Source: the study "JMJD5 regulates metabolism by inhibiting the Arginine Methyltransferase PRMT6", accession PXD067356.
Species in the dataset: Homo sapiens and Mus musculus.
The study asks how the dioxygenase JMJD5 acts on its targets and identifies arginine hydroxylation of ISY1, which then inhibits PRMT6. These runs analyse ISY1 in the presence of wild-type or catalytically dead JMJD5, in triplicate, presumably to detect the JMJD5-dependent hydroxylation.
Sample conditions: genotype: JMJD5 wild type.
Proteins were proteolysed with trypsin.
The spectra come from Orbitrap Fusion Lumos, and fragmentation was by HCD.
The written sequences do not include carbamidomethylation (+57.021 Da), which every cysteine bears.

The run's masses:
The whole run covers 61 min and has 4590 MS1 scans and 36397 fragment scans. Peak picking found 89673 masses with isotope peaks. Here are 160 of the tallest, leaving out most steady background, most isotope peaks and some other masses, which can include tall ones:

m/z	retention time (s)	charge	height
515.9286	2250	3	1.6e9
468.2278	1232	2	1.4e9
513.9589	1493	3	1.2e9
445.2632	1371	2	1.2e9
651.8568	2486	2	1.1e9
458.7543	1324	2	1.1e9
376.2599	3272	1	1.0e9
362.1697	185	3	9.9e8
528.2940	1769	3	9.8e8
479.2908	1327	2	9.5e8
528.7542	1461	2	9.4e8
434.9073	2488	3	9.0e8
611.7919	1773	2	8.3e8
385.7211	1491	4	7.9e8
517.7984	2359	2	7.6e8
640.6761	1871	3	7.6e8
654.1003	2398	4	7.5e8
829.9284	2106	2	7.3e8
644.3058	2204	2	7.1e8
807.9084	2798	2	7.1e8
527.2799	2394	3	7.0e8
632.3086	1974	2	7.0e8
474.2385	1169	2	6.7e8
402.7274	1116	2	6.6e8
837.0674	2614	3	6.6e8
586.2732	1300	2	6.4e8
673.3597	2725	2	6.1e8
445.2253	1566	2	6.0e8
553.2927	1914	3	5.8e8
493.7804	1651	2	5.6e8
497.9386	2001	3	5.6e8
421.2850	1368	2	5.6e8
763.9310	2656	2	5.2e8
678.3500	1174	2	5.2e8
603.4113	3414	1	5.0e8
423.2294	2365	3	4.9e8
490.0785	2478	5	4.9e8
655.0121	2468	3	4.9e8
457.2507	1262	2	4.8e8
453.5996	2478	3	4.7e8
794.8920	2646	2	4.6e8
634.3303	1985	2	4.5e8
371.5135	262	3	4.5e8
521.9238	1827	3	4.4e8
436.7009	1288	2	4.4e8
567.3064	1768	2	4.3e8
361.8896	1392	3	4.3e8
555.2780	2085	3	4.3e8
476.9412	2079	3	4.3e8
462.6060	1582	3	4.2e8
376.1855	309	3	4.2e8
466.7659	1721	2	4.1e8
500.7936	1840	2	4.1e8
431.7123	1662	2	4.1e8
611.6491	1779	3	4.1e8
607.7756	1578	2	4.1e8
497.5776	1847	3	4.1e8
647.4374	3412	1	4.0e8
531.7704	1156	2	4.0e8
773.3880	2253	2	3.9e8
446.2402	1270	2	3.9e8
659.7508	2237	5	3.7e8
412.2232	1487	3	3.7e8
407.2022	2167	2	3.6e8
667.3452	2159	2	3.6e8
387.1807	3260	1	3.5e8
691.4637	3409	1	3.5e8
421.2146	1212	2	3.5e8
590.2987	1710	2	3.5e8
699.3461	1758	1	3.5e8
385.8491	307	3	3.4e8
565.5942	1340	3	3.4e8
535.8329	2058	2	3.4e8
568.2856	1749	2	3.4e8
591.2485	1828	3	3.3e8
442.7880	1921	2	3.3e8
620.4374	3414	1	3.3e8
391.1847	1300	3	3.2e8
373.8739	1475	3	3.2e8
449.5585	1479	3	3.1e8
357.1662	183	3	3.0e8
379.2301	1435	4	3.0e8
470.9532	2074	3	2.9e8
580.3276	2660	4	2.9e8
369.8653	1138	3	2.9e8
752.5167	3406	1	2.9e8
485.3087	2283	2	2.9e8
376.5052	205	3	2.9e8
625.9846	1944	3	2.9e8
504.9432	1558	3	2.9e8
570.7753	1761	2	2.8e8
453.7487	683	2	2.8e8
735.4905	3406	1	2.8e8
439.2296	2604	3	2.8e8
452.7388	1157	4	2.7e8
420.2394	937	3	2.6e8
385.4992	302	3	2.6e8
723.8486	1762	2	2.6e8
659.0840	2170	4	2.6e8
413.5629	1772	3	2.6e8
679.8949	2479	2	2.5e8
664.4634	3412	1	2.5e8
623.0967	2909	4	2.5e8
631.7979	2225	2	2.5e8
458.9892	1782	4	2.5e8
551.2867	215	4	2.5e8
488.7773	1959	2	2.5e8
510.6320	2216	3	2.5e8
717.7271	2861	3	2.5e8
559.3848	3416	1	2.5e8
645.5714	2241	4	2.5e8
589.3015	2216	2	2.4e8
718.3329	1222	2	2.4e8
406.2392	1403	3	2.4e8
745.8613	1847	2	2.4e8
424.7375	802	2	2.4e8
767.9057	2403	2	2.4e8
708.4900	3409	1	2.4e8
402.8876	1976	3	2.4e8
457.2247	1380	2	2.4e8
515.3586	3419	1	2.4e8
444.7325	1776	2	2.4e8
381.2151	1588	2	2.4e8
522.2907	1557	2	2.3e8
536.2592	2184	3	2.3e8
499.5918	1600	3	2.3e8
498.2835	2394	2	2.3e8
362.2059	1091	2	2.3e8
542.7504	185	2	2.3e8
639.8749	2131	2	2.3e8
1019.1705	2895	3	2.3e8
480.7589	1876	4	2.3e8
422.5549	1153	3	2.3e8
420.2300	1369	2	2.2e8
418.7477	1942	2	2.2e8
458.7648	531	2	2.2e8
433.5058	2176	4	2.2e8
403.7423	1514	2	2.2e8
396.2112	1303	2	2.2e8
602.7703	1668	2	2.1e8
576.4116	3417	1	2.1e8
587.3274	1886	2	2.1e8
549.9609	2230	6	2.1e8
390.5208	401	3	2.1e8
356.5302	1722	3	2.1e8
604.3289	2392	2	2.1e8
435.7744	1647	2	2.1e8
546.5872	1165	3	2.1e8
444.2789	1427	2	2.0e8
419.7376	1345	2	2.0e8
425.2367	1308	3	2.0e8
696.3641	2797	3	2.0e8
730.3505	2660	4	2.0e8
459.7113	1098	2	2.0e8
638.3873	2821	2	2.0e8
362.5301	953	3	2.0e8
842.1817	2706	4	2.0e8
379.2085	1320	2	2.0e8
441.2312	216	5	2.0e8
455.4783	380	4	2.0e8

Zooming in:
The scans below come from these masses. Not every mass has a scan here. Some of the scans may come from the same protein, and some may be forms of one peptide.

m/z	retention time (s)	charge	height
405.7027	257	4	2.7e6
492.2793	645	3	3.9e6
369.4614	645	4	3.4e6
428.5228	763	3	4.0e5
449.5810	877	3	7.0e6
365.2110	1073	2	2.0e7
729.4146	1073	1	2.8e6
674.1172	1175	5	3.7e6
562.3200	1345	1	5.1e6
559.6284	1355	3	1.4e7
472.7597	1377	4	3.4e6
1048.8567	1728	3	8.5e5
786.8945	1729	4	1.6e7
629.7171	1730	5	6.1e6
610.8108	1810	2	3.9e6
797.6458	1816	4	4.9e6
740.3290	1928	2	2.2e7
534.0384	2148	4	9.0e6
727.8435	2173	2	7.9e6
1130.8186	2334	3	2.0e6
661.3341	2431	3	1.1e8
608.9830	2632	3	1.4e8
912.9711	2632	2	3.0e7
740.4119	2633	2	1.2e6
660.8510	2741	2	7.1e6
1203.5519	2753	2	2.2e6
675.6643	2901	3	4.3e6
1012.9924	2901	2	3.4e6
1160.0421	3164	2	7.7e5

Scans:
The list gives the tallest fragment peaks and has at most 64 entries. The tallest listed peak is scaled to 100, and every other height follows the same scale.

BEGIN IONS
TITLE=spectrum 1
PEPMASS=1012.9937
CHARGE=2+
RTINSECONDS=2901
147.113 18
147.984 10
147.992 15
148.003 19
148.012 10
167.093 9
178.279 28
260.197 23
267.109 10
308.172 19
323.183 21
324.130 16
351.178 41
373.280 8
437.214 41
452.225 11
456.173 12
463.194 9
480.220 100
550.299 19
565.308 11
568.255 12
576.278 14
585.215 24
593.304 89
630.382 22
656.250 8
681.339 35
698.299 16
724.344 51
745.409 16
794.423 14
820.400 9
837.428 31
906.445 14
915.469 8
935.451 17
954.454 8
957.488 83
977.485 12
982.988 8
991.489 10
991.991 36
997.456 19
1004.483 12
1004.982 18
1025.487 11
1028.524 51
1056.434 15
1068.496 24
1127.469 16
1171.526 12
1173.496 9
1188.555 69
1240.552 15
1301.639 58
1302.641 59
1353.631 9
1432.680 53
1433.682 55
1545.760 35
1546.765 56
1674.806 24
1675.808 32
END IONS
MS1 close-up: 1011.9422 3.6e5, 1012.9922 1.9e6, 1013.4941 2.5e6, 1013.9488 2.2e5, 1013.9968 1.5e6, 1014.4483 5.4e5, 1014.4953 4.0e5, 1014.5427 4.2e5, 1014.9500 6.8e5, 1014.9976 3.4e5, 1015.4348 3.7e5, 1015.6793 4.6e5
Fragment ions: 147.113 [y1 +K] | 260.197 [y2 +L] | 373.280 [y3 +L] | 630.382 [y5 +QE] | 745.409 [y6 +D] | 957.488 [y8 +PD] | 1028.524 [y9 +A] | 1188.555 [y10 +C] | 1301.639 [y11 +L] | 1432.680 [y12 +M] | 1545.760 [y13 +L] | 1674.806 [y14 +E] | 906.445 [y15 2+ +H] | 351.178 [b3 +[+43.0058]-LGH] | 480.220 [b4 +E] | 593.304 [b5 +L] | 724.344 [b6 +M] | 837.428 [b7 +L] | 997.456 [b8 +C] | 1068.496 [b9 +A] | 698.299 [b12 2+ +PDD] | 1171.526 [y10-NH3] | 323.183 [a3] | 452.225 [a4] | 565.308 [a5] | 1004.483 [p-NH3 2+] | 267.109 [internal HE] | 324.130 [internal GHE] | 437.214 [internal GHEL] | 456.173 [internal PDDQ] | 585.215 [internal PDDQE] | 1004.982 [p-NH3 2+ 13C] | 1302.641 [y11 13C] | 1433.682 [y12 13C] | 1546.765 [y13 13C] | 1675.808 [y14 13C]
Putative peptide: [+43.0058]-LGHELMLCAPDDQELLK
Chance of being right: 90%
Source protein: HAUS augmin-like complex subunit 7 (HAUS7, Q99871)

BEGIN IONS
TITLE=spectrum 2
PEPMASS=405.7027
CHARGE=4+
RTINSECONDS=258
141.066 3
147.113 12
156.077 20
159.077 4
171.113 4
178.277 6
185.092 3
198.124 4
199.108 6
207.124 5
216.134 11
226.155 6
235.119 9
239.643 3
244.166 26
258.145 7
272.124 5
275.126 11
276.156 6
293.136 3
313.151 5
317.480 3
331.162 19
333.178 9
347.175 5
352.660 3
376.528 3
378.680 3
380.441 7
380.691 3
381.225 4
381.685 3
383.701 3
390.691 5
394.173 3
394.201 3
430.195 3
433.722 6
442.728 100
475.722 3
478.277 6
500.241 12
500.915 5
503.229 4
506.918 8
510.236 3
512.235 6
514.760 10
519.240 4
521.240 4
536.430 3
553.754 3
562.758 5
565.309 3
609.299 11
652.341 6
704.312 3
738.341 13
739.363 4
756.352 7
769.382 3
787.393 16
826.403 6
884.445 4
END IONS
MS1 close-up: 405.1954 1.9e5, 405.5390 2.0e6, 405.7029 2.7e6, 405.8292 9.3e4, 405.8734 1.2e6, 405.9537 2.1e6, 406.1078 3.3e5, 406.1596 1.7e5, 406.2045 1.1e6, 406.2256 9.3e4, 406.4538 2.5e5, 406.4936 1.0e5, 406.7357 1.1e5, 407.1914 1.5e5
Fragment ions: 147.113 [y1 +K] | 244.166 [y2 +P] | 381.225 [y3 +H] | 478.277 [y4 +P] | 239.643 [y4 2+] | 565.309 [y5 +S] | 652.341 [y6 +S] | 826.403 [y8 +SS] | 506.918 [y14 3+] | 380.441 [y14 4+] | 199.108 [b2 +TP] | 226.155 [y2-H2O] | 475.722 [b9-H2O 2+] | 519.240 [b10-H2O 2+] | 562.758 [b11-H2O 2+] | 171.113 [a2] | 258.145 [a3] | 272.124 [internal SSP] | 380.691 [y14 4+ 13C]
Putative peptide: TPSRQSHSSSSPHPK
Chance of being right: 99%
Source protein: Serine/arginine repetitive matrix protein 2 (SRRM2, Q9UQ35)

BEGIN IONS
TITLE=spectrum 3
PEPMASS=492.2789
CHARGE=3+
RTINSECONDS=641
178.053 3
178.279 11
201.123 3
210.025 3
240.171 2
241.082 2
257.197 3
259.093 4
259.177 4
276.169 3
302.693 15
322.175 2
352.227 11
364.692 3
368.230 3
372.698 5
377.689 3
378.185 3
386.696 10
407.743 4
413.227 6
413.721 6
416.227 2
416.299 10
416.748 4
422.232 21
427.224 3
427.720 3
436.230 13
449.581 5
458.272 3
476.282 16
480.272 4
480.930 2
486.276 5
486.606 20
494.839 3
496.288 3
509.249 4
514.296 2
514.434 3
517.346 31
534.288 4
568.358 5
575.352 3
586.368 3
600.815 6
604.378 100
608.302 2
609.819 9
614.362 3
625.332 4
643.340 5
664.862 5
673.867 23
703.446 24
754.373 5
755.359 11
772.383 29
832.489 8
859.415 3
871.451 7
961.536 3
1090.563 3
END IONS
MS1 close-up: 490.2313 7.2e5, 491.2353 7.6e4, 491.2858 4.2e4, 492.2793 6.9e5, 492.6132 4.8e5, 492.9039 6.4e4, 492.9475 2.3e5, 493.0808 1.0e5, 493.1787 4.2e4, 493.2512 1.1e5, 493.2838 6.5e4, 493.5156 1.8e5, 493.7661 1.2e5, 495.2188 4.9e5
Fragment ions: 416.299 [y3 +LRK] | 517.346 [y4 +T] | 259.177 [y4 2+] | 604.378 [y5 +S] | 302.693 [y5 2+] | 703.446 [y6 +V] | 352.227 [y6 2+] | 832.489 [y7 +E] | 416.748 [y7 2+] | 961.536 [y8 +E] | 609.819 [y10 2+ +QE] | 673.867 [y11 2+ +K] | 449.581 [y11 3+] | 257.197 [b2 +KK] | 514.296 [b4 +QE] | 643.340 [b5 +E] | 322.175 [b5 2+] | 772.383 [b6 +E] | 386.696 [b6 2+] | 871.451 [b7 +V] | 436.230 [b7 2+] | 664.862 [b11 2+] | 586.368 [y5-H2O] | 407.743 [y7-H2O 2+] | 600.815 [y10-H2O 2+] | 240.171 [b2-NH3] | 368.230 [b3-NH3] | 496.288 [b4-H2O] | 625.332 [b5-H2O] | 754.373 [b6-H2O] | 755.359 [b6-NH3] | 377.689 [b6-H2O 2+] | 378.185 [b6-NH3 2+] | 427.224 [b7-H2O 2+] | 427.720 [b7-NH3 2+] | 486.276 [p-H2O 3+] | 486.606 [p-NH3 3+] | 241.082 [internal EE-H2O] | 259.093 [internal EE] | 458.272 [internal STLR]
Putative peptide: KKQEEEVSTLRK
Chance of being right: 99%
Source protein: Max-like protein X (MLX, Q9UH92)

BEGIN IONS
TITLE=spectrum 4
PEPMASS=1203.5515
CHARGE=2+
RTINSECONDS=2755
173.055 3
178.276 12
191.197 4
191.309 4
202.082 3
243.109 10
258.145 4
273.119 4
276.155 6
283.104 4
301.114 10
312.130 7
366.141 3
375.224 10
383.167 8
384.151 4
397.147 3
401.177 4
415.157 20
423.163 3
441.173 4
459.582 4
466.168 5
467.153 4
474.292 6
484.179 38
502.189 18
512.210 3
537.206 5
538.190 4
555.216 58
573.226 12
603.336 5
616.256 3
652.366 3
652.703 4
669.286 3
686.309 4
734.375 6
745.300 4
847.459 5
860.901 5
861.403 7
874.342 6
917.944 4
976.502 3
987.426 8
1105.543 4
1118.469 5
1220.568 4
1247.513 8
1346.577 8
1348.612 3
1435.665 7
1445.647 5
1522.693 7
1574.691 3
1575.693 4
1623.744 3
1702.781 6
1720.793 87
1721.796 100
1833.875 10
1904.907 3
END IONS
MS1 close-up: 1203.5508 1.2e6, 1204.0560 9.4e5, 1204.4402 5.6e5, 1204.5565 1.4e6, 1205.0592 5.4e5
Fragment ions: 276.155 [y2 +EK] | 375.224 [y3 +V] | 474.292 [y4 +V] | 603.336 [y5 +E] | 734.375 [y6 +M] | 847.459 [y7 +L] | 976.502 [y8 +E] | 1105.543 [y9 +E] | 1220.568 [y10 +D] | 1435.665 [y12 +SQ] | 1522.693 [y13 +S] | 1623.744 [y14 +T] | 1720.793 [y15 +P] | 860.901 [y15 2+] | 1833.875 [y16 +L] | 1904.907 [y17 +A] | 173.055 [b1 +[+43.0058]-E] | 301.114 [b2 +Q] | 415.157 [b3 +N] | 502.189 [b4 +S] | 573.226 [b5 +A] | 686.309 [b6 +L] | 258.145 [y2-H2O] | 1702.781 [y15-H2O] | 283.104 [b2-H2O] | 397.147 [b3-H2O] | 484.179 [b4-H2O] | 555.216 [b5-H2O] | 669.286 [b6-NH3] | 273.119 [a2] | 202.082 [internal NS] | 243.109 [internal QN] | 401.177 [internal QNSA] | 616.256 [internal PTSSQD] | 861.403 [y15 2+ 13C] | 1721.796 [y15 13C]
Putative peptide: [+43.0058]-EQNSALPTSSQDEELMEVVEK
Chance of being right: 90%
Source protein: Serine/arginine repetitive matrix protein 2 (SRRM2, Q9UQ35)

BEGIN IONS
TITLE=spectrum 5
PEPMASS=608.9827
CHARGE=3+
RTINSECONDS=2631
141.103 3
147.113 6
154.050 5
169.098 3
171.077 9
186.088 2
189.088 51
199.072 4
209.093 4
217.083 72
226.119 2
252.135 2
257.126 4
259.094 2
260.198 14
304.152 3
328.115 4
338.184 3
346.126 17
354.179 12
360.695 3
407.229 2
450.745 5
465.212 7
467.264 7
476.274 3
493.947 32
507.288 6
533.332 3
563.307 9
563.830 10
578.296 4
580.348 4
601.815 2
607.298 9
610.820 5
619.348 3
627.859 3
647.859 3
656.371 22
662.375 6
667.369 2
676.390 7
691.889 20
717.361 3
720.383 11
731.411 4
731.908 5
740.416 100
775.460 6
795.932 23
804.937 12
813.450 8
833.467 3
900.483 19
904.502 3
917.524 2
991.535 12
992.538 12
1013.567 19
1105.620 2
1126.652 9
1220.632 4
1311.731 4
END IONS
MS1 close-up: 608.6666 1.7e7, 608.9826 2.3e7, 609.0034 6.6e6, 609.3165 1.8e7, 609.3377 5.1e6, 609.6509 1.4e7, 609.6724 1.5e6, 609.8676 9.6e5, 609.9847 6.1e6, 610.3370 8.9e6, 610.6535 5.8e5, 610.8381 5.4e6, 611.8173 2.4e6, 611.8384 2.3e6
Fragment ions: 147.113 [y1 +K] | 260.198 [y2 +L] | 476.274 [y4 +SE] | 563.307 [y5 +S] | 676.390 [y6 +L] | 813.450 [y7 +H] | 407.229 [y7 2+] | 900.483 [y8 +S] | 450.745 [y8 2+] | 1013.567 [y9 +L] | 507.288 [y9 2+] | 1126.652 [y10 +I] | 563.830 [y10 2+] | 627.859 [y11 2+ +Q] | 1311.731 [y12 +G] | 656.371 [y12 2+] | 691.889 [y13 2+ +A] | 740.416 [y14 2+ +P] | 493.947 [y14 3+] | 804.937 [y15 2+ +E] | 217.083 [b2 +SE] | 346.126 [b3 +E] | 619.348 [y11-NH3 2+] | 647.859 [y12-NH3 2+] | 731.411 [y14-H2O 2+] | 731.908 [y14-NH3 2+] | 795.932 [y15-H2O 2+] | 199.072 [b2-H2O] | 328.115 [b3-H2O] | 189.088 [a2] | 141.103 [internal PA-CO] | 169.098 [internal PA] | 186.088 [internal GQ] | 226.119 [internal PAG] | 257.126 [internal AGQ] | 259.094 [internal EE] | 338.184 [internal LSH] | 354.179 [internal PAGQ] | 467.264 [internal PAGQI] | 580.348 [internal PAGQIL]
Putative peptide: SEEPAGQILSHLSSELK
Chance of being right: 99%
Source protein: Serine/arginine repetitive matrix protein 2 (SRRM2, Q9UQ35)

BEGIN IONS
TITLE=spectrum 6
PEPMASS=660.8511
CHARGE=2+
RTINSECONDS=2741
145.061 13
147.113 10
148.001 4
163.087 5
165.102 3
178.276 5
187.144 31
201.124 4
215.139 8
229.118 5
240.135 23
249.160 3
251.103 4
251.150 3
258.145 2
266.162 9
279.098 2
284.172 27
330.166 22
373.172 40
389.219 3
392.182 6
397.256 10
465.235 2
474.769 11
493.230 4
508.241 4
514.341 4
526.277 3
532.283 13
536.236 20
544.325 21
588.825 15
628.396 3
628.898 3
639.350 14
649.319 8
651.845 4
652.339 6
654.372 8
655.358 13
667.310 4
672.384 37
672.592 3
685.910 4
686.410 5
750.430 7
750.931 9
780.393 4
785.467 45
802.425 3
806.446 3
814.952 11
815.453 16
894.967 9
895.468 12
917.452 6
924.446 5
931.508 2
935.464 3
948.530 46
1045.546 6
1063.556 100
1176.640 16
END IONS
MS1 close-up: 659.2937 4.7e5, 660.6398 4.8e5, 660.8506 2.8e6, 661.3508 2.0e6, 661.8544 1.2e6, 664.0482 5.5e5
Fragment ions: 147.113 [y1 +K] | 284.172 [y2 +H] | 397.256 [y3 +L] | 544.325 [y4 +F] | 672.384 [y5 +Q] | 785.467 [y6 +I] | 948.530 [y7 +Y] | 474.769 [y7 2+] | 1063.556 [y8 +D] | 532.283 [y8 2+] | 1176.640 [y9 +I] | 588.825 [y9 2+] | 145.061 [b1 +[+43.0058]-T] | 258.145 [b2 +I] | 373.172 [b3 +D] | 536.236 [b4 +Y] | 649.319 [b5 +I] | 924.446 [b7 +QF] | 266.162 [y2-H2O] | 655.358 [y5-NH3] | 931.508 [y7-NH3] | 1045.546 [y8-H2O] | 240.135 [b2-H2O] | 508.241 [a4] | 651.845 [p-H2O 2+] | 652.339 [p-NH3 2+] | 201.124 [internal ID-CO] | 229.118 [internal ID] | 251.103 [internal DY-CO] | 251.150 [internal LH] | 279.098 [internal DY] | 389.219 [internal IQF] | 392.182 [internal IDY] | 526.277 [internal QFLH]
Putative peptide: [+43.0058]-TIDYIQFLHK
Chance of being right: 90%
Source protein: Max-like protein X (MLX, Q9UH92)

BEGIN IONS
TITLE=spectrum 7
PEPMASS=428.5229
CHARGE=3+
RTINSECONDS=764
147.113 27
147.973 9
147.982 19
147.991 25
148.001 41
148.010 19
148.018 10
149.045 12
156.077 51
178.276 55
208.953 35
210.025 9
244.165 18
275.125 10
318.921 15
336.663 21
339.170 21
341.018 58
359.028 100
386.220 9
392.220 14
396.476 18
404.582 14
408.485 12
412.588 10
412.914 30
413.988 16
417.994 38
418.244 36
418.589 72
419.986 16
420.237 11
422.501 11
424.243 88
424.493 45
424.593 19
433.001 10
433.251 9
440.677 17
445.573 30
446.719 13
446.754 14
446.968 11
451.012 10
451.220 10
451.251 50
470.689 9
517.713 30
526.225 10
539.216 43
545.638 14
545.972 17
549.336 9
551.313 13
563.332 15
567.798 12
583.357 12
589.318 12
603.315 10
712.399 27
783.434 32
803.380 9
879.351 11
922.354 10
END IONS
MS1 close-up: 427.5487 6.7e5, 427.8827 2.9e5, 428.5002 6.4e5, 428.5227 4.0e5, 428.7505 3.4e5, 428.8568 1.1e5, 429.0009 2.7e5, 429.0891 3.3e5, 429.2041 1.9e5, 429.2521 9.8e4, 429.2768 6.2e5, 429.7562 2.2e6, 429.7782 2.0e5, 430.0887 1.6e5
Fragment ions: nothing assigned
Putative peptide: not identified

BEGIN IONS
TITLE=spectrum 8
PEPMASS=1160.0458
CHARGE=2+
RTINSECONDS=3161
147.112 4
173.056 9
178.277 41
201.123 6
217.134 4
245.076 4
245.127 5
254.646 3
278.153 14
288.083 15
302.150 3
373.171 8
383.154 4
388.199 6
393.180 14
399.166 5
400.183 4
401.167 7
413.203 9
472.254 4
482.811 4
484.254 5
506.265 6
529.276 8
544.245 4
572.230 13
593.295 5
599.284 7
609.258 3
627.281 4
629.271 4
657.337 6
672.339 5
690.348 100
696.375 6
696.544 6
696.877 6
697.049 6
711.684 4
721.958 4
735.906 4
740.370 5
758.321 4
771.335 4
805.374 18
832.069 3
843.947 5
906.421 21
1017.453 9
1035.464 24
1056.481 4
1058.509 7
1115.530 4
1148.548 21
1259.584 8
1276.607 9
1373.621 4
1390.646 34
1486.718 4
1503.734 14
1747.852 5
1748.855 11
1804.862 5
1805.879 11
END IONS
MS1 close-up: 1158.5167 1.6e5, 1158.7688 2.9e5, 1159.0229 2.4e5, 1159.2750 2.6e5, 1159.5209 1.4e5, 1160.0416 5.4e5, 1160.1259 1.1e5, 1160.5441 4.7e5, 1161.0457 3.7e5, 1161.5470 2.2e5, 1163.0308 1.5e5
Fragment ions: 147.112 [y1 +K] | 278.153 [y2 +M] | 393.180 [y3 +D] | 506.265 [y4 +L] | 593.295 [y5 +S] | 690.348 [y6 +P] | 805.374 [y7 +D] | 906.421 [y8 +T] | 1035.464 [y9 +E] | 1148.548 [y10 +L] | 1276.607 [y11 +Q] | 1390.646 [y12 +N] | 1503.734 [y13 +L] | 1747.852 [y15 +PF] | 1804.862 [y16 +G] | 173.056 [b1 +[+43.0058]-E] | 288.083 [b2 +D] | 401.167 [b3 +L] | 572.230 [b5 +NG] | 672.339 [y6-H2O] | 1017.453 [y9-H2O] | 1259.584 [y11-NH3] | 1373.621 [y12-NH3] | 1486.718 [y13-NH3] | 383.154 [b3-H2O] | 373.171 [a3] | 201.123 [internal SL] | 217.134 [internal PF-CO] | 245.127 [internal PF] | 302.150 [internal GPF] | 400.183 [internal DLNG] | 413.203 [internal DPSL] | 472.254 [internal PFLN] | 544.245 [internal PSLDM]
Putative peptide: [+43.0058]-EDLNGPFLNQLETDPSLDMK
Chance of being right: 90%
Source protein: Serine/arginine repetitive matrix protein 2 (SRRM2, Q9UQ35)

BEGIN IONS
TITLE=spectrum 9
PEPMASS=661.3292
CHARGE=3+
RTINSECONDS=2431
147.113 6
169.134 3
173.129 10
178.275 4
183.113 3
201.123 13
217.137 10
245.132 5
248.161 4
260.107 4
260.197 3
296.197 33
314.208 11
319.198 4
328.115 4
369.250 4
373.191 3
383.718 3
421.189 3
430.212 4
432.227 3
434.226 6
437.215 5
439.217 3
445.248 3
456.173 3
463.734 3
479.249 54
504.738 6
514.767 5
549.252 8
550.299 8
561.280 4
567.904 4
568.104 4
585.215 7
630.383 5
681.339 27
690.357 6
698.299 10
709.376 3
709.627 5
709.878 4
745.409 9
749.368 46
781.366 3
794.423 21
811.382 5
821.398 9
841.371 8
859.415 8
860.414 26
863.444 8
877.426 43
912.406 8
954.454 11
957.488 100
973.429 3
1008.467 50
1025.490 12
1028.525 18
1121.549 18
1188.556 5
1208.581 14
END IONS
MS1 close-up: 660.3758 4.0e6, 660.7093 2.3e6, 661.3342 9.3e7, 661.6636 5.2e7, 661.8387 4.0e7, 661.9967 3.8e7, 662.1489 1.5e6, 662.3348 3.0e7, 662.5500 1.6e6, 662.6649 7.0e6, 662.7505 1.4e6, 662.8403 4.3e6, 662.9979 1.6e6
Against scan 1, the neutral mass is about 43.01 Da lighter. Recurring here: scan 1's y1, y2, y5, y6, y8, y9 and y10. Shifted by that mass: that scan's b4 to 437.215, b5 to 550.299, b6 to 681.339, b7 to 794.423, b8 to 954.454.
Fragment ions: 147.113 [y1 +K] | 260.197 [y2 +L] | 630.383 [y5 +QEL] | 745.409 [y6 +D] | 957.488 [y8 +PD] | 479.249 [y8 2+] | 1028.525 [y9 +A] | 514.767 [y9 2+] | 1188.556 [y10 +C] | 437.215 [b4] | 550.299 [b5 +L] | 681.339 [b6 +M] | 794.423 [b7 +L] | 954.454 [b8 +C] | 1025.490 [b9 +A] | 328.115 [internal PDD] | 456.173 [internal PDDQ] | 585.215 [internal PDDQE] | 698.299 [internal PDDQEL]
Putative peptide: LGHELMLCAPDDQELLK
Chance of being right: 99%
Source protein: HAUS augmin-like complex subunit 7 (HAUS7, Q99871)
Probably co-isolated: LSLMQSLDDATK/2 at m/z 661.34, with 201.123 [b2] | 248.161 [y2] | 314.208 [b3] | 319.198 [y3] | 434.226 [y4] | 445.248 [b4] | 549.252 [y5] | 749.368 [y7] | 877.426 [y8] | 1008.467 [y9] | 1121.549 [y10] | 1208.581 [y11]

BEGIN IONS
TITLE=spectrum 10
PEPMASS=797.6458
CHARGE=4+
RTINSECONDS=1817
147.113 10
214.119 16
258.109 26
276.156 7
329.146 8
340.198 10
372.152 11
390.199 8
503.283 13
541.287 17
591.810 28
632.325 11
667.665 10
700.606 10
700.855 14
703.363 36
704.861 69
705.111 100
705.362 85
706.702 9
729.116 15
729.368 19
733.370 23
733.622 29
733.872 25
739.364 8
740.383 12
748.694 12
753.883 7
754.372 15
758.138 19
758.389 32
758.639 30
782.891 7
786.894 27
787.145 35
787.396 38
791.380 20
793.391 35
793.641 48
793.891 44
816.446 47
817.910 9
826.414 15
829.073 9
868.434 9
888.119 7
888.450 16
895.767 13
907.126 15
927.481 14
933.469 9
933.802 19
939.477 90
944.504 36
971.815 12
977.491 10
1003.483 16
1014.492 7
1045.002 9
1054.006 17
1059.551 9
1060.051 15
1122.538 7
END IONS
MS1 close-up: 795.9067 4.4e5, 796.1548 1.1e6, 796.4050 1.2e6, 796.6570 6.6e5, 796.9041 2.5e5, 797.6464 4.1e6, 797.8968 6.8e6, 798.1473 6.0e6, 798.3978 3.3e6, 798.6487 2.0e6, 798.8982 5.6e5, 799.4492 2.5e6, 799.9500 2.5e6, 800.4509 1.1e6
Fragment ions: 147.113 [y1 +K] | 276.156 [y2 +E] | 390.199 [y3 +N] | 503.283 [y4 +L] | 632.325 [y5 +E] | 703.363 [y6 +A] | 816.446 [y7 +L] | 944.504 [y8 +Q] | 541.287 [y9 2+ +H] | 591.810 [y10 2+ +T] | 1059.551 [y19 2+] | 706.702 [y19 3+] | 740.383 [y20 3+ +T] | 826.414 [y22 3+ +EE] | 888.119 [y24 3+ +GK] | 907.126 [y25 3+ +G] | 939.477 [y26 3+ +P] | 704.861 [y26 4+] | 977.491 [y27 3+ +N] | 733.370 [y27 4+] | 758.138 [y28 4+ +V] | 258.109 [b2 +[+43.0058]-DV] | 372.152 [b3 +N] | 1003.483 [b19 2+] | 1054.006 [b20 2+ +T] | 1122.538 [b21 2+ +H] | 748.694 [b21 3+] | 791.380 [b22 3+ +Q] | 829.073 [b23 3+ +L] | 895.767 [b25 3+ +AE] | 933.469 [b26 3+ +L] | 1014.492 [b28 3+ +NE] | 927.481 [y8-NH3] | 1045.002 [b20-H2O 2+] | 793.391 [p-NH3 4+] | 214.119 [internal VN] | 340.198 [internal PGGK] | 705.111 [y26 4+ 13C] | 705.362 [y26 4+ 13C2] | 733.622 [y27 4+ 13C] | 733.872 [y27 4+ 13C2] | 758.389 [y28 4+ 13C] | 758.639 [y28 4+ 13C2] | 793.641 [p-NH3 4+ 13C] | 793.891 [p-NH3 4+ 13C2] | 888.450 [y24 3+ 13C] | 933.802 [b26 3+ 13C] | 1060.051 [y19 2+ 13C]
Putative peptide: [+43.0058]-DVNPGGKEETPGQRPAVTETHQLAELNEK
Chance of being right: 85%
Also possible: none of these - 15%
Source protein: Serine/arginine repetitive matrix protein 2 (SRRM2, Q9UQ35)

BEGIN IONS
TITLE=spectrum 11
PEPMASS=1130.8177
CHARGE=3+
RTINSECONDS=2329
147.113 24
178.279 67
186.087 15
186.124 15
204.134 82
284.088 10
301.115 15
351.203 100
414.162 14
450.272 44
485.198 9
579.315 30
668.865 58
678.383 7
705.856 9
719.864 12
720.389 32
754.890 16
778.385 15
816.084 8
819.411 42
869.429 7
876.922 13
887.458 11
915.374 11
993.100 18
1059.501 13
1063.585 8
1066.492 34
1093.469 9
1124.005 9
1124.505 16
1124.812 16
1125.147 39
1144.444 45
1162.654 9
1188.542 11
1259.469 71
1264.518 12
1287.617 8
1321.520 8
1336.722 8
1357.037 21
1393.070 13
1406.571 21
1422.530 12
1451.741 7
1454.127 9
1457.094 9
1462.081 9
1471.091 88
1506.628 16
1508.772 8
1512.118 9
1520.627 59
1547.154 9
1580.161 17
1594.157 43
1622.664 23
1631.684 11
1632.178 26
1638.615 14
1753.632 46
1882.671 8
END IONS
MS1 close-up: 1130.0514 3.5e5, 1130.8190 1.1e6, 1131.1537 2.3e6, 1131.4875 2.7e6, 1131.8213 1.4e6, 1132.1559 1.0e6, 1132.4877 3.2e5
Fragment ions: 147.113 [y1 +K] | 204.134 [y2 +G] | 351.203 [y3 +F] | 450.272 [y4 +V] | 579.315 [y5 +E] | 678.383 [y6 +V] | 1063.585 [y10] | 1162.654 [y11 +V] | 1336.722 [y13 +SS] | 668.865 [y13 2+] | 1451.741 [y14 +D] | 1508.772 [y15 +G] | 754.890 [y15 2+] | 819.411 [y16 2+ +E] | 876.922 [y17 2+ +D] | 1066.492 [y20 2+ +YSE] | 1124.005 [y21 2+ +D] | 414.162 [b4] | 485.198 [b5 +A] | 915.374 [b9] | 1144.444 [b12 +GGD] | 1259.469 [b13 +D] | 1422.530 [b14 +Y] | 1638.615 [b16 +SE] | 1753.632 [b17 +D] | 1882.671 [b18 +E] | 1321.520 [b26 2+] | 1357.037 [b27 2+ +A] | 1406.571 [b28 2+ +V] | 1471.091 [b29 2+ +E] | 1520.627 [b30 2+ +V] | 1594.157 [b31 2+ +F] | 1622.664 [b32 2+ +G] | 186.124 [y2-H2O] | 1462.081 [b29-H2O 2+] | 1512.118 [b30-NH3 2+] | 1124.812 [p-H2O 3+] | 1125.147 [p-NH3 3+] | 186.087 [internal GQ] | 301.115 [internal GQD] | 1124.505 [y21 2+ 13C]
Putative peptide: [+42.0106]-AGQDAGCGRGGDDYSEDEGDSSVSRAAVEVFGK
Chance of being right: 99%
Source protein: HAUS augmin-like complex subunit 7 (HAUS7, Q99871)

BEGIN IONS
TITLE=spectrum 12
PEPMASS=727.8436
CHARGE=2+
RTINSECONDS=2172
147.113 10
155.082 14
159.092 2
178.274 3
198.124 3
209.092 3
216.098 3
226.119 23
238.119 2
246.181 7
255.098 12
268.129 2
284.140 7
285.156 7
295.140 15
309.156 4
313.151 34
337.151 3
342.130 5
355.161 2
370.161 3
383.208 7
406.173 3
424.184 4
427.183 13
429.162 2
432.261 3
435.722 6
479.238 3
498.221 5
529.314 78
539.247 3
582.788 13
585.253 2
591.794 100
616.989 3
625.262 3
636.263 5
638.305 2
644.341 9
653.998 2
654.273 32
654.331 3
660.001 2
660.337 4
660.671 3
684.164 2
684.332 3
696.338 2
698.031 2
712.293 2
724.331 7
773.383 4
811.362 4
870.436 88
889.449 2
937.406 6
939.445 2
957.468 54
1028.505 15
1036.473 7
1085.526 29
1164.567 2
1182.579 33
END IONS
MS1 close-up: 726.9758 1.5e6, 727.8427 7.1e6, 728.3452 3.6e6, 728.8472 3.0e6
Fragment ions: 147.113 [y1 +K] | 246.181 [y2 +V] | 432.261 [y3 +W] | 529.314 [y4 +P] | 644.341 [y5 +D] | 773.383 [y6 +E] | 870.436 [y7 +P] | 435.722 [y7 2+] | 957.468 [y8 +S] | 479.238 [y8 2+] | 1028.505 [y9 +A] | 1085.526 [y10 +G] | 1182.579 [y11 +P] | 591.794 [y11 2+] | 370.161 [b3 +[+42.0106]-TEP] | 427.183 [b4 +G] | 498.221 [b5 +A] | 585.253 [b6 +S] | 1164.567 [y11-H2O] | 582.788 [y11-H2O 2+] | 255.098 [b2-H2O] | 155.082 [internal PG] | 216.098 [internal GAS] | 226.119 [internal PGA] | 284.140 [internal PW] | 313.151 [internal PGAS] | 342.130 [internal PED] | 355.161 [internal EPGA] | 383.208 [internal PWV] | 429.162 [internal SPED] | 539.247 [internal PGASPE] | 625.262 [internal PEDPW] | 724.331 [internal PEDPWV] | 159.092 [immonium W]
Putative peptide: [+42.0106]-TEPGASPEDPWVK
Chance of being right: 99%
Source protein: Max-like protein X (MLX, Q9UH92)

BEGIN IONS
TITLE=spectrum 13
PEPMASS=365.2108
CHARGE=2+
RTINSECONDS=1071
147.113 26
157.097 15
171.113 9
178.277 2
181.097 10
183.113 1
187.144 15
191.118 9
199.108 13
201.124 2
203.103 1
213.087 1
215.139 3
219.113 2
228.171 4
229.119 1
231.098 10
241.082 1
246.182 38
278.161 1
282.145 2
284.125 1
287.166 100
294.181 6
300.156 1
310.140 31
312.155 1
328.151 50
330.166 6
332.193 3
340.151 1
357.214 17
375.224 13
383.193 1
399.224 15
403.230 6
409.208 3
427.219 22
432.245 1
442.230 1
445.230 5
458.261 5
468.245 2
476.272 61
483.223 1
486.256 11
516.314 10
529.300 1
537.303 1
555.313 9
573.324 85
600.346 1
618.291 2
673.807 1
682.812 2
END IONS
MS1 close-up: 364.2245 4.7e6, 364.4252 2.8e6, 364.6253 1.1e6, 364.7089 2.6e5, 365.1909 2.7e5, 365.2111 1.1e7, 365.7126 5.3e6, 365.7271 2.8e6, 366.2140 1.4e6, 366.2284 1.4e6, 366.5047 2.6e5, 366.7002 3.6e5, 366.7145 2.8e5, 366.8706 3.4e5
Fragment ions: 147.113 [y1 +K] | 246.182 [y2 +V] | 375.224 [y3 +E] | 476.272 [y4 +T] | 573.324 [y5 +P] | 287.166 [y5 2+] | 157.097 [b2 +GV] | 228.171 [y2-H2O] | 357.214 [y3-H2O] | 458.261 [y4-H2O] | 555.313 [y5-H2O] | 278.161 [y5-H2O 2+] | 171.113 [internal PT-CO] | 181.097 [internal PT-H2O] | 199.108 [internal PT] | 201.124 [internal EV-CO] | 203.103 [internal TE-CO] | 213.087 [internal TE-H2O] | 229.119 [internal EV] | 231.098 [internal TE] | 310.140 [internal PTE-H2O] | 312.155 [internal TEV-H2O] | 328.151 [internal PTE] | 330.166 [internal TEV] | 427.219 [internal VPTE]
Putative peptide: GVPTEVK
Chance of being right: 95%
Source protein: HAUS augmin-like complex subunit 7 (HAUS7, Q99871)

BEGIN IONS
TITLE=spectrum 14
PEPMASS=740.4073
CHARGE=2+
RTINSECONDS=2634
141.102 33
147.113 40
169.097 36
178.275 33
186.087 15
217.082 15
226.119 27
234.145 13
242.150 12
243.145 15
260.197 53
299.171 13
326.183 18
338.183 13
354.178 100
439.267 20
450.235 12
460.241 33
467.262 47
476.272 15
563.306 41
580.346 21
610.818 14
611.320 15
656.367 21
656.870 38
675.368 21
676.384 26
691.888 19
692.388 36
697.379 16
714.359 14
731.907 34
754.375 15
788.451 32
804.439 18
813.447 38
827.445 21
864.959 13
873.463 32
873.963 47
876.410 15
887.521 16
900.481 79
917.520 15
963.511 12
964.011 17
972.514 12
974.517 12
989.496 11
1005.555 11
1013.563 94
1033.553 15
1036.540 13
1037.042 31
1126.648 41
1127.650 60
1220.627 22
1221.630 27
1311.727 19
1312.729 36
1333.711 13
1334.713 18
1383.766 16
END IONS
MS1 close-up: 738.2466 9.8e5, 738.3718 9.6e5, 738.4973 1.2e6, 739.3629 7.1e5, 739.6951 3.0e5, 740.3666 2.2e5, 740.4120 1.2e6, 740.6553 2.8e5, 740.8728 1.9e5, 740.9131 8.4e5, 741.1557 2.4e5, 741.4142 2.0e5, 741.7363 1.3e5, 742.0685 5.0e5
Relative to scan 5, this peptide measures about 345.13 Da lighter. The two peak together, so the shorter may have broken off the longer in the ion source. The peaks in common include scan 5's y6, y7, y8, y9, y10, y12, y12 2+ and y13 2+.
Fragment ions: 147.113 [y1 +K] | 260.197 [y2 +L] | 476.272 [y4 +SE] | 563.306 [y5 +S] | 676.384 [y6 +L] | 813.447 [y7 +H] | 900.481 [y8 +S] | 1013.563 [y9 +L] | 1126.648 [y10 +I] | 1311.727 [y12 +GQ] | 656.367 [y12 2+] | 691.888 [y13 2+ +A] | 169.097 [b2 +PA] | 226.119 [b3 +G] | 354.178 [b4 +Q] | 467.262 [b5 +I] | 580.346 [b6 +L] | 804.439 [b8 +SH] | 917.520 [b9 +L] | 1220.627 [b12 +SSE] | 610.818 [b12 2+] | 1333.711 [b13 +L] | 450.235 [b5-NH3] | 141.102 [a2] | 326.183 [a4] | 439.267 [a5] | 186.087 [internal GQ] | 217.082 [internal SE] | 242.150 [internal QI] | 299.171 [internal GQI] | 338.183 [internal LSH] | 611.320 [b12 2+ 13C] | 1221.630 [b12 13C] | 1334.713 [b13 13C]
Putative peptide: PAGQILSHLSSELK
Chance of being right: 90%
Source protein: Serine/arginine repetitive matrix protein 2 (SRRM2, Q9UQ35)

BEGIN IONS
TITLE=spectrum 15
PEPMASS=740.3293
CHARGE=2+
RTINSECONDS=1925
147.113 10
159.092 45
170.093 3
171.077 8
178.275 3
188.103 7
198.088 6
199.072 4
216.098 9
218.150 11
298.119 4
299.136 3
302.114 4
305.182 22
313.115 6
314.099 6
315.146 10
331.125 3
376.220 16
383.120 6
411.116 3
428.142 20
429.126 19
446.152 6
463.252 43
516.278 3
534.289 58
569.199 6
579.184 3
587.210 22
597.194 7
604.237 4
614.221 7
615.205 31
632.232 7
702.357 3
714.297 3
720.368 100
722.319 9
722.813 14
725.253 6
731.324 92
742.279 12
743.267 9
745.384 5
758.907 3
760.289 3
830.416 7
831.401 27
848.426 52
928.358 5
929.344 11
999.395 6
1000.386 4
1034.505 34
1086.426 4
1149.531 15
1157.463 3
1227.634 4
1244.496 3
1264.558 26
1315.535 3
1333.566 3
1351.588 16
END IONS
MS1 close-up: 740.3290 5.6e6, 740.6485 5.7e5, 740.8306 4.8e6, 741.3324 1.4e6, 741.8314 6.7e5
Fragment ions: 147.113 [y1 +K] | 218.150 [y2 +A] | 305.182 [y3 +S] | 376.220 [y4 +A] | 463.252 [y5 +S] | 534.289 [y6 +A] | 720.368 [y7 +W] | 848.426 [y8 +Q] | 1034.505 [y9 +W] | 1149.531 [y10 +D] | 1264.558 [y11 +D] | 1351.588 [y12 +S] | 216.098 [b2 +QS] | 331.125 [b3 +D] | 446.152 [b4 +D] | 632.232 [b5 +W] | 760.289 [b6 +Q] | 516.278 [y6-H2O] | 702.357 [y7-H2O] | 830.416 [y8-H2O] | 831.401 [y8-NH3] | 198.088 [b2-H2O] | 199.072 [b2-NH3] | 313.115 [b3-H2O] | 314.099 [b3-NH3] | 428.142 [b4-H2O] | 429.126 [b4-NH3] | 614.221 [b5-H2O] | 615.205 [b5-NH3] | 742.279 [b6-H2O] | 743.267 [b6-NH3] | 928.358 [b7-H2O] | 929.344 [b7-NH3] | 999.395 [b8-H2O] | 1000.386 [b8-NH3] | 1086.426 [b9-H2O] | 1157.463 [b10-H2O] | 1244.496 [b11-H2O] | 1315.535 [b12-H2O] | 188.103 [a2] | 604.237 [a5] | 731.324 [p-H2O 2+] | 302.114 [internal DW] | 315.146 [internal WQ] | 159.092 [immonium W]
Putative peptide: QSDDWQWASASAK
Chance of being right: 99%
Source protein: HAUS augmin-like complex subunit 7 (HAUS7, Q99871)

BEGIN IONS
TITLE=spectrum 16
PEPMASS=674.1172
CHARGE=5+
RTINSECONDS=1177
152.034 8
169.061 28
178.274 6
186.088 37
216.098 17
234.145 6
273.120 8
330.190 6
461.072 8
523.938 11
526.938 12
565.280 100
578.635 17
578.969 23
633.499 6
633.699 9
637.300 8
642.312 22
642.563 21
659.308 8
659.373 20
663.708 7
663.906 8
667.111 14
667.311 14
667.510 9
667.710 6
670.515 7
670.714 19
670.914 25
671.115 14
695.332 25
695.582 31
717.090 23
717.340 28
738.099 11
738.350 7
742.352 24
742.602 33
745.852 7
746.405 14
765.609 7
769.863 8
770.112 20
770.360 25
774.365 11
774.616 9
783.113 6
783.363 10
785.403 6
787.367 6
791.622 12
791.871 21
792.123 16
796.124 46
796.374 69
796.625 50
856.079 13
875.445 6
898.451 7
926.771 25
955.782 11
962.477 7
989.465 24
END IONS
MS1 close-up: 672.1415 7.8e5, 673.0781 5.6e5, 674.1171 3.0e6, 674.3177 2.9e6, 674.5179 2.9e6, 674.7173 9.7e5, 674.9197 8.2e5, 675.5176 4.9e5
Fragment ions: 234.145 [y2 +SK] | 659.373 [y6] | 330.190 [y6 2+] | 746.405 [y7 +S] | 875.445 [y8 +E] | 962.477 [y9 +S] | 785.403 [y14 2+] | 523.938 [y14 3+] | 898.451 [y16 2+ +PE] | 856.079 [y23 3+] | 926.771 [y25 3+ +PD] | 955.782 [y26 3+ +S] | 989.465 [y27 3+ +T] | 186.088 [b2 +GQ] | 273.120 [b3 +S] | 169.061 [b2-NH3] | 670.515 [p-H2O 5+] | 670.714 [p-NH3 5+] | 670.914 [p-NH3 5+ 13C] | 671.115 [p-NH3 5+ 13C2]
Putative peptide: GQSQTSPDHRSDTSSPEVRQSHSESPSLQSK
Chance of being right: 90%
Source protein: Serine/arginine repetitive matrix protein 2 (SRRM2, Q9UQ35)

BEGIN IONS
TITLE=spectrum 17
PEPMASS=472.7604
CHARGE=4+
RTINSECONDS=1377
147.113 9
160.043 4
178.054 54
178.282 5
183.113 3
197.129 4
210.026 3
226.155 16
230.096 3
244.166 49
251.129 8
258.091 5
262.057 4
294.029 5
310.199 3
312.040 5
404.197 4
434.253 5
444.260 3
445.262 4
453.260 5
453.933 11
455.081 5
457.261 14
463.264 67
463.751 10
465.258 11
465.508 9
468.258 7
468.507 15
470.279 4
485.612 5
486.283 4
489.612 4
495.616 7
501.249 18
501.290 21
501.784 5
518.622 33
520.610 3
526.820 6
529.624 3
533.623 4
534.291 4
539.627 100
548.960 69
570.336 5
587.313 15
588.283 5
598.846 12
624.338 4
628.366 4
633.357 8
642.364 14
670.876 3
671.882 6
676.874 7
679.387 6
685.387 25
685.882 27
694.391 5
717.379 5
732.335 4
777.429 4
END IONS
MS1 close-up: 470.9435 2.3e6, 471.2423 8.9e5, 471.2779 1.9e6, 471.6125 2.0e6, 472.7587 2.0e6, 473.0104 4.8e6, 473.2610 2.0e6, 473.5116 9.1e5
Fragment ions: 147.113 [y1 +K] | 244.166 [y2 +P] | 404.197 [y3 +C] | 501.249 [y4 +P] | 251.129 [y4 2+] | 588.283 [y5 +S] | 732.335 [y7 +GS] | 444.260 [b4] | 434.253 [b12 3+] | 694.391 [b13 2+ +S] | 463.264 [b13 3+] | 495.616 [b14 3+ +P] | 548.960 [b15 3+ +C] | 226.155 [y2-H2O] | 470.279 [b8-NH3 2+] | 526.820 [b9-NH3 2+] | 570.336 [b10-NH3 2+] | 598.846 [b11-NH3 2+] | 642.364 [b12-NH3 2+] | 685.387 [b13-H2O 2+] | 685.882 [b13-NH3 2+] | 468.258 [p-H2O 4+] | 468.507 [p-NH3 4+] | 230.096 [internal PC-CO] | 258.091 [internal PC]
Putative peptide: SRLSLRRSLSGSSPCPK
Chance of being right: 90%
Source protein: Serine/arginine repetitive matrix protein 2 (SRRM2, Q9UQ35)

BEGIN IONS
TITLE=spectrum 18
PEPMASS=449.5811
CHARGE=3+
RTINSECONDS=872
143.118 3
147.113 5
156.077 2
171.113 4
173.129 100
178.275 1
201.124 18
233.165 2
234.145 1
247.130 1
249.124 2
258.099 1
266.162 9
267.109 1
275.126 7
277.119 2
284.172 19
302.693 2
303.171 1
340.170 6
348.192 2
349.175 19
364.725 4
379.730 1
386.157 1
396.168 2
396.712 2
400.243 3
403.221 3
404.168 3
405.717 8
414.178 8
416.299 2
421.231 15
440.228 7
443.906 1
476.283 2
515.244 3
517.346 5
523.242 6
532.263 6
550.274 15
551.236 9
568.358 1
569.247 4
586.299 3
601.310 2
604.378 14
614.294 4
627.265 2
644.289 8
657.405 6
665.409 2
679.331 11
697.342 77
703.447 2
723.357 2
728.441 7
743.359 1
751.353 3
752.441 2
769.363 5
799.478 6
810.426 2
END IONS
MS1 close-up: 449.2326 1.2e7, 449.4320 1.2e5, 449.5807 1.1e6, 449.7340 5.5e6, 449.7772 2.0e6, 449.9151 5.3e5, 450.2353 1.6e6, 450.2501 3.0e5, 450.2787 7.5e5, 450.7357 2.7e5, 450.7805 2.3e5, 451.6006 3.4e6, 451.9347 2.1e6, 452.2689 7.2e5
Relative to scan 3, the neutral mass is about 128.09 Da lighter. Shared peaks include that scan's y3, y4, y5, y5 2+ and y6. Shifted by that mass: that scan's b5 to 515.244 (b4 here), b6 to 644.289 (b5 here), b7 to 743.359 (b6 here).
Fragment ions: 147.113 [y1 +K] | 416.299 [y3 +LR] | 517.346 [y4 +T] | 604.378 [y5 +S] | 302.693 [y5 2+] | 703.447 [y6 +V] | 515.244 [b4] | 644.289 [b5 +E] | 743.359 [b6 +V] | 601.310 [y10-NH3 2+] | 249.124 [b4-H2O 2+] | 627.265 [b5-NH3] | 443.906 [p-NH3 3+]
Putative peptide: KQEEEVSTLRK
Chance of being right: 90%
Source protein: Max-like protein X (MLX, Q9UH92)
Probably co-isolated: SLFEHHK/2 at m/z 449.23, with 201.124 [b2] | 284.172 [y2] | 348.192 [b3] | 421.231 [y3] | 550.274 [y4] | 614.294 [b5] | 697.342 [y5] | 751.353 [b6] | 810.426 [y6]

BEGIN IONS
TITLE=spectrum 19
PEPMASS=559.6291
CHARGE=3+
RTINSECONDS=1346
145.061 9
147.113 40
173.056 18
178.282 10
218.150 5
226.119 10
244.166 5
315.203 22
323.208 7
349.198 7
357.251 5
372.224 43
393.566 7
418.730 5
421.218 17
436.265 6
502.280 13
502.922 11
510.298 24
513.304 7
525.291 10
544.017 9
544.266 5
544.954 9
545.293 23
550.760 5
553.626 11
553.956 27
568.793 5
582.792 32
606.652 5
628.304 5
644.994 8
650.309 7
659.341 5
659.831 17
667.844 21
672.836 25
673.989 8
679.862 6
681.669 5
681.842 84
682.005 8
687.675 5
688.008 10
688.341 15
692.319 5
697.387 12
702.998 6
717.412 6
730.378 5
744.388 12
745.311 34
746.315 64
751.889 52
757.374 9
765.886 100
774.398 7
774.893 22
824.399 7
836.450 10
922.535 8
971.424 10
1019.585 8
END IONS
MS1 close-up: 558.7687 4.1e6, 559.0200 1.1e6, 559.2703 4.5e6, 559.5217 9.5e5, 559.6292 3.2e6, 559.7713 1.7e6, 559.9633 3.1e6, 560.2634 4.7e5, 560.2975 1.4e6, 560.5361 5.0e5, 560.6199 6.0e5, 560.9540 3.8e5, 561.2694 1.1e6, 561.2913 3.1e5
Fragment ions: 147.113 [y1 +K] | 218.150 [y2 +A] | 315.203 [y3 +P] | 513.304 [y5 +PT] | 836.450 [y8 +PPE] | 418.730 [y8 2+] | 525.291 [y10 2+ +GR] | 502.280 [y14 3+] | 173.056 [b1 +[+43.0058]-E] | 628.304 [b5] | 421.218 [b7 2+ +GR] | 582.792 [b10 2+ +PPE] | 681.842 [b12 2+ +PT] | 765.886 [b14 2+ +PA] | 824.399 [b7-NH3] | 672.836 [b12-H2O 2+] | 757.374 [b14-NH3 2+] | 145.061 [a1] | 553.626 [p-H2O 3+] | 553.956 [p-NH3 3+]
Putative peptide: [+43.0058]-EAVREGRPPEPTPAK
Chance of being right: 85%
Also possible: none of these - 15%
Source protein: Serine/arginine repetitive matrix protein 2 (SRRM2, Q9UQ35)

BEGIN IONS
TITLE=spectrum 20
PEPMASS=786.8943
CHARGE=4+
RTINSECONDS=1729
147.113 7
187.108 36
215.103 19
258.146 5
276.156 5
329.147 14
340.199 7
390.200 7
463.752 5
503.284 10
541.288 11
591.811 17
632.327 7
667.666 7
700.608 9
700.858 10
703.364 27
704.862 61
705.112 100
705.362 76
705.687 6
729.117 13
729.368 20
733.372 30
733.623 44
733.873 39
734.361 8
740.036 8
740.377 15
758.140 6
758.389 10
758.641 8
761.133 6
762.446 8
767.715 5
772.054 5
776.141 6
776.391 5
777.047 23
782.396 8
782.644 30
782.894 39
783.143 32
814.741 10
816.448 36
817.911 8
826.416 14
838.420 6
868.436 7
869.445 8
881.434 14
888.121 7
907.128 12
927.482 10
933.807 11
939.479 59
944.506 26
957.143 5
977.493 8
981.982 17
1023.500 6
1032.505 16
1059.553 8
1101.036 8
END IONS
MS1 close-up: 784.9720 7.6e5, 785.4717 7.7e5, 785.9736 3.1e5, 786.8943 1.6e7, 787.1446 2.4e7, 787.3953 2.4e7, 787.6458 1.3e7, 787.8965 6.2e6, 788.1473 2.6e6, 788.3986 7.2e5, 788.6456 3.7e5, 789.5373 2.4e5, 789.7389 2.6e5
Compared with scan 10, the neutral mass is about 43.01 Da lighter. Shared peaks include scan 10's y22 3+, y24 3+, y25 3+, y26 3+, y26 4+, y27 3+, y27 4+ and y28 4+. Moved by the same mass, divided by the ion's charge: that scan's b2 to 215.103, b3 to 329.147, b19 2+ to 981.982, b20 2+ to 1032.505, b21 2+ to 1101.036.
Fragment ions: 147.113 [y1 +K] | 276.156 [y2 +E] | 390.200 [y3 +N] | 503.284 [y4 +L] | 632.327 [y5 +E] | 703.364 [y6 +A] | 816.448 [y7 +L] | 944.506 [y8 +Q] | 541.288 [y9 2+ +H] | 591.811 [y10 2+ +T] | 1059.553 [y19 2+] | 826.416 [y22 3+ +EET] | 888.121 [y24 3+ +GK] | 907.128 [y25 3+ +G] | 939.479 [y26 3+ +P] | 704.862 [y26 4+] | 977.493 [y27 3+ +N] | 733.372 [y27 4+] | 758.140 [y28 4+ +V] | 215.103 [b2 +DV] | 329.147 [b3 +N] | 981.982 [b19 2+] | 1032.505 [b20 2+ +T] | 1101.036 [b21 2+ +H] | 734.361 [b21 3+] | 777.047 [b22 3+ +Q] | 814.741 [b23 3+ +L] | 838.420 [b24 3+ +A] | 881.434 [b25 3+ +E] | 957.143 [b27 3+ +LN] | 258.146 [y2-H2O] | 927.482 [y8-NH3] | 463.752 [y8-H2O 2+] | 1023.500 [b20-H2O 2+] | 187.108 [a2] | 782.396 [p-H2O 4+] | 782.644 [p-NH3 4+] | 340.199 [internal PGGK] | 705.112 [y26 4+ 13C] | 705.362 [y26 4+ 13C2] | 733.623 [y27 4+ 13C] | 733.873 [y27 4+ 13C2] | 758.389 [y28 4+ 13C] | 758.641 [y28 4+ 13C2] | 782.894 [p-NH3 4+ 13C] | 783.143 [p-NH3 4+ 13C2]
Putative peptide: DVNPGGKEETPGQRPAVTETHQLAELNEK
Chance of being right: 99%
Source protein: Serine/arginine repetitive matrix protein 2 (SRRM2, Q9UQ35)

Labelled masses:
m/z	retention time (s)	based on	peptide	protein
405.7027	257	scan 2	TPSRQSHSSSSPHPK	SRRM2
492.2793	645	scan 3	KKQEEEVSTLRK	MLX
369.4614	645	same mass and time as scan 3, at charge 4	KKQEEEVSTLRK	MLX
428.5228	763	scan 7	no label	-
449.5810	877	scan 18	KQEEEVSTLRK	MLX
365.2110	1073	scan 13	GVPTEVK	HAUS7
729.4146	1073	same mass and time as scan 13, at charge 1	GVPTEVK	HAUS7
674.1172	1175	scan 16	GQSQTSPDHRSDTSSPEVRQSHSESPSLQSK	SRRM2
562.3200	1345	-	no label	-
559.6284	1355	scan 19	[+43.0058]-EAVREGRPPEPTPAK	SRRM2
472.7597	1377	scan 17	SRLSLRRSLSGSSPCPK	SRRM2
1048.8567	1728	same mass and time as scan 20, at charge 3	DVNPGGKEETPGQRPAVTETHQLAELNEK	SRRM2
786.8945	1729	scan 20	DVNPGGKEETPGQRPAVTETHQLAELNEK	SRRM2
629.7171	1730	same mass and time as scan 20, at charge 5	DVNPGGKEETPGQRPAVTETHQLAELNEK	SRRM2
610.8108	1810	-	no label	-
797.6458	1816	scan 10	[+43.0058]-DVNPGGKEETPGQRPAVTETHQLAELNEK	SRRM2
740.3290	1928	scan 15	QSDDWQWASASAK	HAUS7
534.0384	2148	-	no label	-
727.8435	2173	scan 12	[+42.0106]-TEPGASPEDPWVK	MLX
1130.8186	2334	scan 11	[+42.0106]-AGQDAGCGRGGDDYSEDEGDSSVSRAAVEVFGK	HAUS7
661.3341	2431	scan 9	LGHELMLCAPDDQELLK	HAUS7
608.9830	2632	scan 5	SEEPAGQILSHLSSELK	SRRM2
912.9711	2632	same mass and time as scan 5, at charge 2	SEEPAGQILSHLSSELK	SRRM2
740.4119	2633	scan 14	PAGQILSHLSSELK	SRRM2
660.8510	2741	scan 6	[+43.0058]-TIDYIQFLHK	MLX
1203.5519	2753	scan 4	[+43.0058]-EQNSALPTSSQDEELMEVVEK	SRRM2
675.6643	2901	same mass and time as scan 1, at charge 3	[+43.0058]-LGHELMLCAPDDQELLK	HAUS7
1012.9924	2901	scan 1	[+43.0058]-LGHELMLCAPDDQELLK	HAUS7
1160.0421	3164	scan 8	[+43.0058]-EDLNGPFLNQLETDPSLDMK	SRRM2

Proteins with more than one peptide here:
- Scans 1, 9, 11, 13 and 15: 4 peptides of HAUS augmin-like complex subunit 7 (HAUS7, Q99871). These scans cover residues 2-34, 89-95, 102-118 and 196-208 of its 358 residues.
- Scans 2, 4, 5, 8, 10, 14, 16, 17, 19 and 20: 9 peptides of Serine/arginine repetitive matrix protein 2 (SRRM2, Q9UQ35). These scans cover residues 102-130, 771-787, 829-843, 1059-1089, 1224-1261, 1353-1372 and 2588-2602 of its 2752 residues.
- Scans 3, 6, 12 and 18: 4 peptides of Max-like protein X (MLX, Q9UH92). These scans cover residues 2-14, 180-189 and 192-203 of its 298 residues.